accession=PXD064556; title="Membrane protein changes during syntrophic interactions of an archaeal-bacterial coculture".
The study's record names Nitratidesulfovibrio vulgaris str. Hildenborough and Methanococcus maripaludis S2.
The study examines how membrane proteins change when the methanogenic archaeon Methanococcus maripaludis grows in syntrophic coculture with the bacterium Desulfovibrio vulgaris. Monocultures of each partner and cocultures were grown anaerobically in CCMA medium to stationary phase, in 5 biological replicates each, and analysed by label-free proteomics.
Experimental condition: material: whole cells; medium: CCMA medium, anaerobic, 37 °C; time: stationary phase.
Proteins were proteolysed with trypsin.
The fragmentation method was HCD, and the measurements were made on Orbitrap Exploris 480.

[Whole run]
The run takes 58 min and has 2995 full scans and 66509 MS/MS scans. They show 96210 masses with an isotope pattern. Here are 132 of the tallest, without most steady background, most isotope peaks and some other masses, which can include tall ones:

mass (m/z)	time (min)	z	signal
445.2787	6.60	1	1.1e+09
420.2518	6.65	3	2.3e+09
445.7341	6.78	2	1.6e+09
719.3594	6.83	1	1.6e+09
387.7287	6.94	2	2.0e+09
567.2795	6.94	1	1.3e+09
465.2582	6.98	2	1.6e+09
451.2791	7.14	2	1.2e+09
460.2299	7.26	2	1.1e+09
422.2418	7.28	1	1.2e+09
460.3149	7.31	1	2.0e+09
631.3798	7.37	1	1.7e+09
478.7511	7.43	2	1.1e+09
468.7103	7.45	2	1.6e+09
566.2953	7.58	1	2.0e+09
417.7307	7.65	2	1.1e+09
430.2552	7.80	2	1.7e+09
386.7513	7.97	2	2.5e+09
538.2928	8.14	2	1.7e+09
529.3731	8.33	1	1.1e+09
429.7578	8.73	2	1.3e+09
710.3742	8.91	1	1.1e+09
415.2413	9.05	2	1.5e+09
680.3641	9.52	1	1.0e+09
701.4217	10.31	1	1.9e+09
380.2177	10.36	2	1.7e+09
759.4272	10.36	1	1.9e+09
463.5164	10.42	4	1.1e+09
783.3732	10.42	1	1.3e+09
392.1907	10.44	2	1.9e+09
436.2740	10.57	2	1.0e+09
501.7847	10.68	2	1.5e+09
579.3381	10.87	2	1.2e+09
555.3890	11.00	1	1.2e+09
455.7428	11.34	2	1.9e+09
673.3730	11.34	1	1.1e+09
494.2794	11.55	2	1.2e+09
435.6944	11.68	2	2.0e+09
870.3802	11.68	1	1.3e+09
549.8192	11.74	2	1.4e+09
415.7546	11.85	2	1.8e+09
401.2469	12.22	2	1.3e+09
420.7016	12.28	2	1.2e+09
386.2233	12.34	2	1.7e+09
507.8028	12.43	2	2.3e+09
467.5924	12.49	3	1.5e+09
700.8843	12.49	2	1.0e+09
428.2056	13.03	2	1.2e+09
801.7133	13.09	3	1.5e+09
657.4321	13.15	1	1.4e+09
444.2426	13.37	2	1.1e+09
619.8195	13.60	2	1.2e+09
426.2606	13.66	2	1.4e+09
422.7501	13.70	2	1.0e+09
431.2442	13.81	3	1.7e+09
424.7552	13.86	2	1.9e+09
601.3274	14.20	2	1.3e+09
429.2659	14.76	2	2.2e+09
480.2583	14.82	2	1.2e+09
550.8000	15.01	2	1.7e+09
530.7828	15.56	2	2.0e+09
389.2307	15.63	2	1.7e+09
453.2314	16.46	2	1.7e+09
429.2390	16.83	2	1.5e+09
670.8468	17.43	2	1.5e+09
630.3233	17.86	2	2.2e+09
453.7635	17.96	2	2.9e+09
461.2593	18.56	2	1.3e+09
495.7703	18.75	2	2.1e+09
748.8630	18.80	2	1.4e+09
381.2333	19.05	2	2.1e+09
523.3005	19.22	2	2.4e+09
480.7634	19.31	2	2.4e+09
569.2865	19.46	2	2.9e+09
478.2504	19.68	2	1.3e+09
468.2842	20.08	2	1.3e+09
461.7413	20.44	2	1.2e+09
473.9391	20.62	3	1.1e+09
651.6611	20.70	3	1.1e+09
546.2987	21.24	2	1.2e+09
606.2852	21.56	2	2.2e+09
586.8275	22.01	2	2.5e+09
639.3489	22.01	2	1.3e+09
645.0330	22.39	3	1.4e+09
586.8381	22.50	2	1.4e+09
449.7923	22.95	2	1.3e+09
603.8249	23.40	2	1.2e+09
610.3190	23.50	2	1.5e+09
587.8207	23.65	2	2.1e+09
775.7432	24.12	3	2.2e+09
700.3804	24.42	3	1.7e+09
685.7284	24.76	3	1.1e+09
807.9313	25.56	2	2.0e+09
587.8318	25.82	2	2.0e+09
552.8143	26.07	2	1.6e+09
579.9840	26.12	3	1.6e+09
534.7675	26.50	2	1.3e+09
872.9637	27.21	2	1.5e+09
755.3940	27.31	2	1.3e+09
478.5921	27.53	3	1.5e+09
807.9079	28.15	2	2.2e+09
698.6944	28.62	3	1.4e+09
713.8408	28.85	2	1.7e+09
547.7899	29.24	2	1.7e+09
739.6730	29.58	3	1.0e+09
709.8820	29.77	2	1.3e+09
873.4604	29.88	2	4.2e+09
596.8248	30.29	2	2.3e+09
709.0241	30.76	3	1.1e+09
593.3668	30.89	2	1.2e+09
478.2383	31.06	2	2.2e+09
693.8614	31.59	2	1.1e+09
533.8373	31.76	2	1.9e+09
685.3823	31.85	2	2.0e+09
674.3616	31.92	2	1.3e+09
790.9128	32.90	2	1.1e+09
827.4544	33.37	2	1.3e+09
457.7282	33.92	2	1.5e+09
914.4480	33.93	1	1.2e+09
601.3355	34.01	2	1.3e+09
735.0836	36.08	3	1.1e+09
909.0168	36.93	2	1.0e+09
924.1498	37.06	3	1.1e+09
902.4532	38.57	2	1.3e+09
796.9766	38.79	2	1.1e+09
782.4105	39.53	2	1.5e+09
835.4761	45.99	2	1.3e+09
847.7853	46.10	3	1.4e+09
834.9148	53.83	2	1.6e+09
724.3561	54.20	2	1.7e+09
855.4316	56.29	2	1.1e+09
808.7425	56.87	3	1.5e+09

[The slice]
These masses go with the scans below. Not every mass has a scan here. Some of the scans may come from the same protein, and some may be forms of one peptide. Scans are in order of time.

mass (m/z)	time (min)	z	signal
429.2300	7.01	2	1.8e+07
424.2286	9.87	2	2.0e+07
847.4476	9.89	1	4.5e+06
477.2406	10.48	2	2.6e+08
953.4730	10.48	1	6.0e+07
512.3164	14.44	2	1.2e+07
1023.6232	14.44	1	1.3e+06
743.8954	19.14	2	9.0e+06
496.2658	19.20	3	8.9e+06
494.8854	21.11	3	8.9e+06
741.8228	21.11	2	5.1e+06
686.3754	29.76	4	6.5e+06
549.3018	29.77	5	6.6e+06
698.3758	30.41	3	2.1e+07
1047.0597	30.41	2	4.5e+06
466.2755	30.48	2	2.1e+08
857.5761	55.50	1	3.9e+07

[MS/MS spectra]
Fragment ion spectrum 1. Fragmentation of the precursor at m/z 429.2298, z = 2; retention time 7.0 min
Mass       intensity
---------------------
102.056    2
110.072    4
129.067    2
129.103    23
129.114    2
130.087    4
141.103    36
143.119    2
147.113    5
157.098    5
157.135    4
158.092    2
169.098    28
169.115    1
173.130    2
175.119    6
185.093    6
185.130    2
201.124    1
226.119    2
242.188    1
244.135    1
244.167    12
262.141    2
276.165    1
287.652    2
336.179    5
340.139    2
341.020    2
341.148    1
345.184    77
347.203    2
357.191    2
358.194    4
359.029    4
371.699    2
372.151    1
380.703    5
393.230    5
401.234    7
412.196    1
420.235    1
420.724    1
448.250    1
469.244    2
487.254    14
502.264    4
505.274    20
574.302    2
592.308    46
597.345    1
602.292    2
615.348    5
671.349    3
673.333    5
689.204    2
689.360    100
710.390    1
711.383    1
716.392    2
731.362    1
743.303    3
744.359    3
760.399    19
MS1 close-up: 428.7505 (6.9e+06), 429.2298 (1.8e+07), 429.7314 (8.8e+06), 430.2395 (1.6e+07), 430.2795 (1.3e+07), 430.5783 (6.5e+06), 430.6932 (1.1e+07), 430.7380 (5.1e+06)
Assignments: y1 = 175.12 | y2 = 276.17 | y3 = 347.20 | y4 = 448.25 | y5 = 505.27 | y6 = 592.31 | y7 = 689.36 | y7^2+ = 345.18 | y8 = 760.40 | y8^2+ = 380.70 | b2 = 169.10 | y1-NH3 = 158.09 | y5-H2O^2+ = 244.14 | y6-H2O = 574.30 | y6-H2O^2+ = 287.65 | y7-H2O = 671.35 | y7-H2O^2+ = 336.18 | y8-H2O^2+ = 371.70 | a2 = 141.10 | internal PS-CO = 157.10 | internal PS = 185.09 | imm. R = 129.11
Best hit: PAPSGTATR (secure, 99%)
Source protein: Uncharacterized protein (DVU_1598, Q72BN7, Nitratidesulfovibrio vulgaris)

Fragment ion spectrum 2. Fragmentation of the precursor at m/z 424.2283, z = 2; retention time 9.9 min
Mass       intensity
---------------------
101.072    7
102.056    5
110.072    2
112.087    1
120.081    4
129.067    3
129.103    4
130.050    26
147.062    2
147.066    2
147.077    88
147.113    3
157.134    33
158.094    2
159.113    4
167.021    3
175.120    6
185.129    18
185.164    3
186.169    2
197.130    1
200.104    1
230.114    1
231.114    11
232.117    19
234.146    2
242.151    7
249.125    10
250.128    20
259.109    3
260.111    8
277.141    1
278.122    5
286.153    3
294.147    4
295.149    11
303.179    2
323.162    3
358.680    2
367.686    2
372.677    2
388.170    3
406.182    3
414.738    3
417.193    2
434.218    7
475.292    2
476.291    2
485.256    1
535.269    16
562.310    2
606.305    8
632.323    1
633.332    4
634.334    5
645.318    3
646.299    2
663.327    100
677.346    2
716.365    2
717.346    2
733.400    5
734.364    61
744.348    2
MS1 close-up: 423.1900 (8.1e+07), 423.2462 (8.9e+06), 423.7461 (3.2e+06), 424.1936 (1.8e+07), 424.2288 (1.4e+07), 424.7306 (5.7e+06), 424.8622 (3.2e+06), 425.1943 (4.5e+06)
Assignments: y1 = 175.12 | y2 = 303.18 | y3 = 434.22 | y4 = 535.27 | y5 = 606.31 | y6 = 663.33 | y7 = 734.36 | y7^2+ = 367.69 | b2 = 185.13 | b3 = 242.15 | y1-NH3 = 158.09 | y2-NH3 = 286.15 | y3-NH3 = 417.19 | y6-H2O = 645.32 | y6-NH3 = 646.30 | y6-H2O^2+ = 323.16 | y7-H2O^2+ = 358.68 | a2 = 157.13 | internal AG = 129.07 | internal AGA = 200.10 | internal GAT = 230.11 | imm. Q = 101.07 | imm. R-NH3 = 112.09
Best hit: LAGATMQR (secure, 99%)
Source protein: Uncharacterized protein (DVU_1598, Q72BN7, Nitratidesulfovibrio vulgaris)

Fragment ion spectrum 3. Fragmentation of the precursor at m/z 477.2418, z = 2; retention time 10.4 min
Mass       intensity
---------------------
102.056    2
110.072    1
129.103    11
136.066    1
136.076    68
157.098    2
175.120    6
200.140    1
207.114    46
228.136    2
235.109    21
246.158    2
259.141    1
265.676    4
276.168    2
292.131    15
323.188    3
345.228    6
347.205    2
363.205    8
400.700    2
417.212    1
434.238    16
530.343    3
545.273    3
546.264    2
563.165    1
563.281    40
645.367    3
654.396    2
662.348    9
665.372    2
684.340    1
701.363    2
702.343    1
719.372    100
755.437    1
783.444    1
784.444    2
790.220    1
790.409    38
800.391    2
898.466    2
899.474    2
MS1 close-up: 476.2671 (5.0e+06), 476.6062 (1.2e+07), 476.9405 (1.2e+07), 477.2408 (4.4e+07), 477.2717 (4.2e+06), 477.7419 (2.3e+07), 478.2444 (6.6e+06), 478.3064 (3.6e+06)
Assignments: y1 = 175.12 | y2 = 276.17 | y3 = 347.21 | y4 = 434.24 | y5 = 563.28 | y6 = 662.35 | y7 = 719.37 | y8 = 790.41 | b2 = 235.11 | b3 = 292.13 | y2-NH3 = 259.14 | y4-NH3 = 417.21 | y5-H2O = 545.27 | y7-H2O = 701.36 | y7-NH3 = 702.34 | a2 = 207.11 | internal GV-CO = 129.10 | internal GV = 157.10 | internal AGV = 228.14 | imm. E = 102.06 | imm. Y = 136.08
Best hit: YAGVESATR (secure, 99%)
Source protein: H(2)/formate:CoB-CoM heterodisulfide,ferredoxin reductase subunit B2 (hdrB2, Q6LYD8, Methanococcus maripaludis)

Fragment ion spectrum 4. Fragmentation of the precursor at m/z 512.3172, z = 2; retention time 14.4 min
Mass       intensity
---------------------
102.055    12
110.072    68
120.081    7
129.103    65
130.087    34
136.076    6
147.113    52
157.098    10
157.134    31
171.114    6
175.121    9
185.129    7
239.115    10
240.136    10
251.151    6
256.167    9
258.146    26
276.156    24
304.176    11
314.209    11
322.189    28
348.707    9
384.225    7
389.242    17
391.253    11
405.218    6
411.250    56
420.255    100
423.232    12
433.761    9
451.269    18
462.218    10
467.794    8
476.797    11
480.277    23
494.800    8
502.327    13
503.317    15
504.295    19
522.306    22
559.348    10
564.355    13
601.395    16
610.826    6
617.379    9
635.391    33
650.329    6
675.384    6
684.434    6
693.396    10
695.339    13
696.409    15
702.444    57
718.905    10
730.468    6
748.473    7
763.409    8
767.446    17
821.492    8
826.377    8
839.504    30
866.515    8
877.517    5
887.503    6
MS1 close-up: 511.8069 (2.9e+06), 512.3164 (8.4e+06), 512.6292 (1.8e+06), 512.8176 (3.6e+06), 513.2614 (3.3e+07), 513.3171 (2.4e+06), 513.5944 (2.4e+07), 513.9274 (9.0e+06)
Assignments: y1 = 147.11 | y2 = 276.16 | y3 = 389.24 | y4 = 502.33 | y5 = 601.40 | y6 = 702.44 | y7 = 839.50 | y7^2+ = 420.26 | y8^2+ = 476.80 | b2 = 185.13 | b3 = 322.19 | b4 = 423.23 | b5 = 522.31 | b6 = 635.39 | b7 = 748.47 | b8 = 877.52 | y1-H2O = 129.10 | y1-NH3 = 130.09 | y2-H2O = 258.15 | y6-H2O = 684.43 | y7-H2O = 821.49 | y7-H2O^2+ = 411.25 | y8-H2O^2+ = 467.79 | b3-H2O = 304.18 | b5-H2O = 504.30 | b6-H2O = 617.38 | b7-H2O = 730.47 | a2 = 157.13 | internal HT = 239.12 | internal LH = 251.15 | internal TVI = 314.21 | internal LHTV = 451.27 | imm. E = 102.06 | imm. H = 110.07
Best hit: ALHTVIIEK (secure, 99%)
Source protein: Uncharacterized protein (DVU_1598, Q72BN7, Nitratidesulfovibrio vulgaris)
Looks chimeric with: GVVAHGELLK (2+, m/z 511.81): b2 = 157.10 | b3 = 256.17 | y5 = 559.35 | b7 = 650.33 | y6 = 696.41 | b8 = 763.41 | y7 = 767.45 | y8 = 866.52

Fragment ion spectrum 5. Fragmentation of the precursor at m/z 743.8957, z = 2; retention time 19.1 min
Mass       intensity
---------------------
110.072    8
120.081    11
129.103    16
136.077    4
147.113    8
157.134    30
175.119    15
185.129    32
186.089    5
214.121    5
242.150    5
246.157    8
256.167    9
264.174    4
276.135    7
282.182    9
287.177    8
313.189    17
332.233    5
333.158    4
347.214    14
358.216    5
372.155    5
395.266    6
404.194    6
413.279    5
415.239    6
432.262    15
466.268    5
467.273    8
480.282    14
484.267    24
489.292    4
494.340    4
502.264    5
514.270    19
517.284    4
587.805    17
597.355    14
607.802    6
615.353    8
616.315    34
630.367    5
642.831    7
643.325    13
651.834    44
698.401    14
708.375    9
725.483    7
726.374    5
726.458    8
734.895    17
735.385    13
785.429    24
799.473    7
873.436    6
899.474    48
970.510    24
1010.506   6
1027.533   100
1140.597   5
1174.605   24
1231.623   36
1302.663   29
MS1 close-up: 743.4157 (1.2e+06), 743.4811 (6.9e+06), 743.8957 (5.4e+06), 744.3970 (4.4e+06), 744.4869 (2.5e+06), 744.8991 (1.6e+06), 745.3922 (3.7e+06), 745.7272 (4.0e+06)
Assignments: y1 = 175.12 | y2 = 246.16 | y4 = 484.27 | y5 = 597.36 | y6 = 698.40 | y7 = 785.43 | y8 = 899.47 | y9 = 970.51 | y10 = 1027.53 | y10^2+ = 514.27 | y11 = 1174.61 | y11^2+ = 587.81 | y12 = 1231.62 | y12^2+ = 616.32 | y13 = 1302.66 | y13^2+ = 651.83 | y14^2+ = 708.38 | b2 = 185.13 | b3 = 256.17 | b4 = 313.19 | b6 = 517.28 | y10-NH3 = 1010.51 | y12-NH3^2+ = 607.80 | y13-H2O^2+ = 642.83 | y13-NH3^2+ = 643.33 | a2 = 157.13 | precursor-H2O^2+ = 734.90 | precursor-NH3^2+ = 735.39 | internal AN = 186.09 | internal LAG = 242.15 | internal AGF = 276.14 | internal AGFG = 333.16 | imm. H = 110.07 | imm. F = 120.08
Best hit: ALAGFGANSTLHTAR (secure, 99%)
Source protein: Uncharacterized protein (DVU_1598, Q72BN7, Nitratidesulfovibrio vulgaris)

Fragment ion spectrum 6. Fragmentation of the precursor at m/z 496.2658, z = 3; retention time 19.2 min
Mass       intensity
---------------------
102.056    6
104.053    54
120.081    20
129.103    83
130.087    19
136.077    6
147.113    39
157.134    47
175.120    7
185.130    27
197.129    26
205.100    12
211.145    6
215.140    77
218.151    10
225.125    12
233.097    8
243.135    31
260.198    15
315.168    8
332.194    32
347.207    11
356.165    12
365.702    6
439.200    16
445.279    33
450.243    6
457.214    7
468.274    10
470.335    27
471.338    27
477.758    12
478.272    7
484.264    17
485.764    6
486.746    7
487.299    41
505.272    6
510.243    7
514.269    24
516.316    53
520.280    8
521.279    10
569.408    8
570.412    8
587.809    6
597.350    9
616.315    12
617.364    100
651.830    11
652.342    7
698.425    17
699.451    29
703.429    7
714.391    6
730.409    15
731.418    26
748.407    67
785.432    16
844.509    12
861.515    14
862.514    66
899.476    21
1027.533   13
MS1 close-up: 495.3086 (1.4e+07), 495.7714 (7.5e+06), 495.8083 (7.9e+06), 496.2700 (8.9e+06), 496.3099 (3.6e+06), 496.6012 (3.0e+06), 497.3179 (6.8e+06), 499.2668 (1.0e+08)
Same neutral mass as scan 5, in a different charge state and at about the same time. Recurring here: scan 5's y5, y7, y8, y10, y10^2+, y11^2+, y12^2+ and y13^2+.
Assignments: y1 = 175.12 | y3 = 347.21 | y4 = 484.26 | y5 = 597.35 | y7 = 785.43 | y8 = 899.48 | y8^2+ = 450.24 | y9^2+ = 485.76 | y10 = 1027.53 | y10^2+ = 514.27 | y11^2+ = 587.81 | y12^2+ = 616.32 | y13^2+ = 651.83 | b2 = 185.13 | y10-H2O^2+ = 505.27 | a2 = 157.13 | imm. F = 120.08
Best hit: ALAGFGANSTLHTAR (secure, 99%)
Source protein: Uncharacterized protein (DVU_1598, Q72BN7, Nitratidesulfovibrio vulgaris)
Looks chimeric with: ELMTAINAK (2+, m/z 495.77): y1 = 147.11 | y2 = 218.15 | b2 = 243.14 | y3 = 332.19 | y4 = 445.28 | y5 = 516.32 | y6 = 617.36 | y7 = 748.41

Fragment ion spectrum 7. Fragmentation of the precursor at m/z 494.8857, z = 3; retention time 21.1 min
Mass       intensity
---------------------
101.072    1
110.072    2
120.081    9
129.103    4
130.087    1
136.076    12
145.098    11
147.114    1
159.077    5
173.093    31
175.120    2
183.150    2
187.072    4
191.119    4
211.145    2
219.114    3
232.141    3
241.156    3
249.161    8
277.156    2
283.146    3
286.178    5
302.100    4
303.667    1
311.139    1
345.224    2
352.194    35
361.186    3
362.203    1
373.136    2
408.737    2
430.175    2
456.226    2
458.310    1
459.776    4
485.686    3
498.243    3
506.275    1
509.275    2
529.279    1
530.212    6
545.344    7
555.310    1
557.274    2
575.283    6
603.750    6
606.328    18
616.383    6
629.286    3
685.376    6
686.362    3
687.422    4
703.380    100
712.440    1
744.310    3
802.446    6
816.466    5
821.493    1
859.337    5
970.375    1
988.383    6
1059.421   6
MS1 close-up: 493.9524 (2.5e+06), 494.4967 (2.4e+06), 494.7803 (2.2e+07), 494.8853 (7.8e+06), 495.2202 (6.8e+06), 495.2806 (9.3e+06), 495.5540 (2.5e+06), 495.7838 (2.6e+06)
Assignments: y1 = 175.12 | y2 = 232.14 | y3 = 361.19 | y4 = 498.24 | y5 = 629.29 | y6 = 744.31 | y7 = 859.34 | y7^2+ = 430.18 | y8 = 988.38 | y9 = 1059.42 | y9^2+ = 530.21 | y10^2+ = 603.75 | b2 = 277.16 | y8-H2O = 970.38 | y8-H2O^2+ = 485.69 | a2 = 249.16 | imm. H = 110.07 | imm. F = 120.08 | imm. Y = 136.08
Best hit: IYFAEDDMHEGR (secure, 99%)
Source protein: Uncharacterized protein (DVU_1598, Q72BN7, Nitratidesulfovibrio vulgaris)
Looks chimeric with: DADAASIIGR (2+, m/z 494.76): b2 = 187.07 | b3 = 302.10 | y3 = 345.22 | b4 = 373.14 | y4 = 458.31 | y5 = 545.34 | y6 = 616.38 | y7 = 687.42 | y8 = 802.45

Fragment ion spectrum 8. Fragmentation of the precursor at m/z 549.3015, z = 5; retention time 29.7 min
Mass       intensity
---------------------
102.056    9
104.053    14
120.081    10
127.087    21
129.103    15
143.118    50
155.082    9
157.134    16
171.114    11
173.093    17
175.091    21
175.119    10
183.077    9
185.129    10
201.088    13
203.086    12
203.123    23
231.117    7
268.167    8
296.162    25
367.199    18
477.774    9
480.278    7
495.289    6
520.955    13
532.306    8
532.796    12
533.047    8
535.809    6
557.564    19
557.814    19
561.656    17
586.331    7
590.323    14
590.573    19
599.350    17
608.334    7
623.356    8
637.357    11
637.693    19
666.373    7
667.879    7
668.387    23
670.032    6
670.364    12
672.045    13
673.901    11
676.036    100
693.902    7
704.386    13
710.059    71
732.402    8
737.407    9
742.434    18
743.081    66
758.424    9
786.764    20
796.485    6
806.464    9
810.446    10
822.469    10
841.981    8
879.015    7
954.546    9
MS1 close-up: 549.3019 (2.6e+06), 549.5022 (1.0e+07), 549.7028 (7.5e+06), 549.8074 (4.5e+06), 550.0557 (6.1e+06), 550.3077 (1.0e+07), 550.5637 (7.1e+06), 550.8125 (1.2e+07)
Assignments: y1 = 175.12 | y6 = 668.39 | y7 = 796.49 | y8^2+ = 480.28 | y11^2+ = 637.36 | y12^2+ = 693.90 | y13^2+ = 758.42 | y14^2+ = 822.47 | y15^2+ = 879.02 | y17^3+ = 672.05 | y18^3+ = 710.06 | y19^3+ = 743.08 | y20^3+ = 786.76 | y21^3+ = 810.45 | b2 = 201.09 | b2-H2O = 183.08 | b3-H2O = 296.16 | b4-H2O = 367.20 | a1 = 102.06 | a2 = 173.09 | imm. M = 104.05
Best hit: EALAMVNEQLKEIGKEYKGTVHVR (secure, 99%)
Source protein: H(2)/formate:CoB-CoM heterodisulfide,ferredoxin reductase subunit B2 (hdrB2, Q6LYD8, Methanococcus maripaludis)

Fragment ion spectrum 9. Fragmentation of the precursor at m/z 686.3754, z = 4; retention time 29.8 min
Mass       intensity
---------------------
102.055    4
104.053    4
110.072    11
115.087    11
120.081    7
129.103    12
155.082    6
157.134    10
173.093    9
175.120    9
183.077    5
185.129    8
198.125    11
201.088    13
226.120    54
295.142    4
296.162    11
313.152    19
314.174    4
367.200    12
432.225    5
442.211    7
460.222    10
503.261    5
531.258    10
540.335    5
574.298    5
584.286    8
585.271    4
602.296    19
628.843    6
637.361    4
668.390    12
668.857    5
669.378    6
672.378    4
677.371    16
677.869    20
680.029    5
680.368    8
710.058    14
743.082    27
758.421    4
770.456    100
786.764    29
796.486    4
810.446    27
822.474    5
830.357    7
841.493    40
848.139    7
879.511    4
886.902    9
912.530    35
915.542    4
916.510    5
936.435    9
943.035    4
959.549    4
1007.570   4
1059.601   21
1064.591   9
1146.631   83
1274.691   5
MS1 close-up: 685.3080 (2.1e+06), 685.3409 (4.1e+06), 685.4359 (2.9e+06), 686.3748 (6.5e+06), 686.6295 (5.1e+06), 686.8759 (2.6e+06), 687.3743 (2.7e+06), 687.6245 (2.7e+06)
Same neutral mass as scan 8, in a different charge state and at about the same time. Recurring here: that scan's y7, y11^2+, y13^2+, y14^2+, y18^3+, y19^3+, y20^3+ and y21^3+.
Assignments: y1 = 175.12 | y6 = 668.39 | y7 = 796.49 | y8 = 959.55 | y11^2+ = 637.36 | y13^2+ = 758.42 | y14^2+ = 822.47 | y16^2+ = 943.04 | y17^2+ = 1007.57 | y18^2+ = 1064.59 | y18^3+ = 710.06 | y19^3+ = 743.08 | y20^3+ = 786.76 | y21^3+ = 810.45 | y22^3+ = 848.14 | b2 = 201.09 | b3 = 314.17 | y11-NH3^2+ = 628.84 | b2-H2O = 183.08 | b3-H2O = 296.16 | b4-H2O = 367.20 | a1 = 102.06 | a2 = 173.09 | imm. M = 104.05 | imm. H = 110.07
Best hit: EALAMVNEQLKEIGKEYKGTVHVR (secure, 99%)
Source protein: H(2)/formate:CoB-CoM heterodisulfide,ferredoxin reductase subunit B2 (hdrB2, Q6LYD8, Methanococcus maripaludis)

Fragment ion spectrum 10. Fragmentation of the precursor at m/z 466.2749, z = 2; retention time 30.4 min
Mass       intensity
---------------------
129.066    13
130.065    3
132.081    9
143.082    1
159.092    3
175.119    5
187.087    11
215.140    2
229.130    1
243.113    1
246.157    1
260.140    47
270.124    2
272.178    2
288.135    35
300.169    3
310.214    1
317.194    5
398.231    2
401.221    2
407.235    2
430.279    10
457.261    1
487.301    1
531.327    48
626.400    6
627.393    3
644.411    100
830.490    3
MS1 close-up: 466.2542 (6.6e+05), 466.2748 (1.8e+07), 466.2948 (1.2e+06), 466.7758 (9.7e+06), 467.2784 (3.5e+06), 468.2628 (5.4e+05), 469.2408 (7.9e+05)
Assignments: y1 = 175.12 | y2 = 246.16 | y3 = 317.19 | y4 = 430.28 | y5 = 531.33 | y6 = 644.41 | y7 = 830.49 | b2 = 288.14 | b3 = 401.22 | y2-NH3 = 229.13 | y3-NH3 = 300.17 | y6-H2O = 626.40 | y7-NH3^2+ = 407.24 | b2-H2O = 270.12 | a2 = 260.14 | internal AA = 143.08 | internal LT = 215.14 | imm. W = 159.09
Best hit: TWLTLAAR (uncertain, 50%) or TWLTIAAR (uncertain, 50%)
Source protein: H(2)/formate:CoB-CoM heterodisulfide,ferredoxin reductase subunit B2 (hdrB2, Q6LYD8, Methanococcus maripaludis) (or a close relative)

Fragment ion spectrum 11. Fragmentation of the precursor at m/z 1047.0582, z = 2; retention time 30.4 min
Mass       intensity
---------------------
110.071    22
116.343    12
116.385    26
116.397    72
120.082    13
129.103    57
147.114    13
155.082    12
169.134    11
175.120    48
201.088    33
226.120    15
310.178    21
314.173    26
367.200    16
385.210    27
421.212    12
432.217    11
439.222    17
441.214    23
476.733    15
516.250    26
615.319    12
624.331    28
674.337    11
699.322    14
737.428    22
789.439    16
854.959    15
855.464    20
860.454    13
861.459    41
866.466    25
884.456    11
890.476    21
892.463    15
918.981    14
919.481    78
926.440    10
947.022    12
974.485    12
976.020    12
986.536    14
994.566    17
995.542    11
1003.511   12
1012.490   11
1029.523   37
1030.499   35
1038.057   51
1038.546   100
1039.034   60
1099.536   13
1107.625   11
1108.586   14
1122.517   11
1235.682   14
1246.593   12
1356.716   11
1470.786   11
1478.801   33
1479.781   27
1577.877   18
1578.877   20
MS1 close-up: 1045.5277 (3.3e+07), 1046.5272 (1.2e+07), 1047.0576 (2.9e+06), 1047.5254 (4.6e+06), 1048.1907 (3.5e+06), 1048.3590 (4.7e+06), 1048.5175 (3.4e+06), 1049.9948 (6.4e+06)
Relative to scan 9, the neutral mass is about 649.37 Da lighter. Shared peaks include that scan's b2 and b3. Shifted by that mass: that scan's y7 to 147.11 (y1 here), y8 to 310.18 (y2 here).
Assignments: y1 = 147.11 | y2 = 310.18 | y3 = 439.22 | y5 = 624.33 | y6 = 737.43 | y7 = 866.47 | y8 = 994.57 | y9 = 1107.63 | y10 = 1235.68 | y12 = 1478.80 | y13 = 1577.88 | y13^2+ = 789.44 | y14^2+ = 854.96 | y15^2+ = 890.48 | y16^2+ = 947.02 | b2 = 201.09 | b3 = 314.17 | b4 = 385.21 | b5 = 516.25 | b6 = 615.32 | b10 = 1099.54 | b12 = 1356.72 | b16^2+ = 892.46 | y1-H2O = 129.10 | y3-H2O = 421.21 | b4-H2O = 367.20 | precursor-H2O^2+ = 1038.06 | precursor-NH3^2+ = 1038.55 | y14^2+ M+1 = 855.46 | y13 M+1 = 1578.88
Best hit: EALAMVNEQLKEIGKEYK (secure, 99%)
Source protein: H(2)/formate:CoB-CoM heterodisulfide,ferredoxin reductase subunit B2 (hdrB2, Q6LYD8, Methanococcus maripaludis)

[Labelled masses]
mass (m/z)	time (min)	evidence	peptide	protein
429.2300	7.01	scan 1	PAPSGTATR	Uncharacterized protein (Q72BN7)
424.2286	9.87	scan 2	LAGATMQR	Uncharacterized protein (Q72BN7)
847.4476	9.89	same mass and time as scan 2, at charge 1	LAGATMQR	Uncharacterized protein (Q72BN7)
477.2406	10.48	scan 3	YAGVESATR	hdrB2
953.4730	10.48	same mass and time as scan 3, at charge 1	YAGVESATR	hdrB2
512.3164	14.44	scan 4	ALHTVIIEK	Uncharacterized protein (Q72BN7)
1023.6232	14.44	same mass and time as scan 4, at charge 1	ALHTVIIEK	Uncharacterized protein (Q72BN7)
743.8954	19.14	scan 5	ALAGFGANSTLHTAR	Uncharacterized protein (Q72BN7)
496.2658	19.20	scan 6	ALAGFGANSTLHTAR	Uncharacterized protein (Q72BN7)
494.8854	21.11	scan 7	IYFAEDDMHEGR	Uncharacterized protein (Q72BN7)
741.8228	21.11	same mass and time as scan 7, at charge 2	IYFAEDDMHEGR	Uncharacterized protein (Q72BN7)
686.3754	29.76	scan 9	EALAMVNEQLKEIGKEYKGTVHVR	hdrB2
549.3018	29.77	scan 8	EALAMVNEQLKEIGKEYKGTVHVR	hdrB2
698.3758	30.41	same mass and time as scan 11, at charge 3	EALAMVNEQLKEIGKEYK	hdrB2
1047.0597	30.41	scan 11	EALAMVNEQLKEIGKEYK	hdrB2
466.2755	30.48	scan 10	TWLTLAAR (I or L uncertain)	hdrB2 (or a close relative)
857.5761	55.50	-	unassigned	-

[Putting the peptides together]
- Scans 1, 2, 4, 5, 6 and 7: 5 peptides of Uncharacterized protein (DVU_1598, Q72BN7, Nitratidesulfovibrio vulgaris). These scans cover residues 2-10, 13-33 and 39-61 of its 114 residues.
- Scans 3, 8, 9, 10 and 11: 4 peptides of H(2)/formate:CoB-CoM heterodisulfide,ferredoxin reductase subunit B2 (hdrB2, Q6LYD8, Methanococcus maripaludis). These scans cover residues 15-23, 55-62 and 97-120 of its 293 residues. 1 of the peptides could also come from a close relative.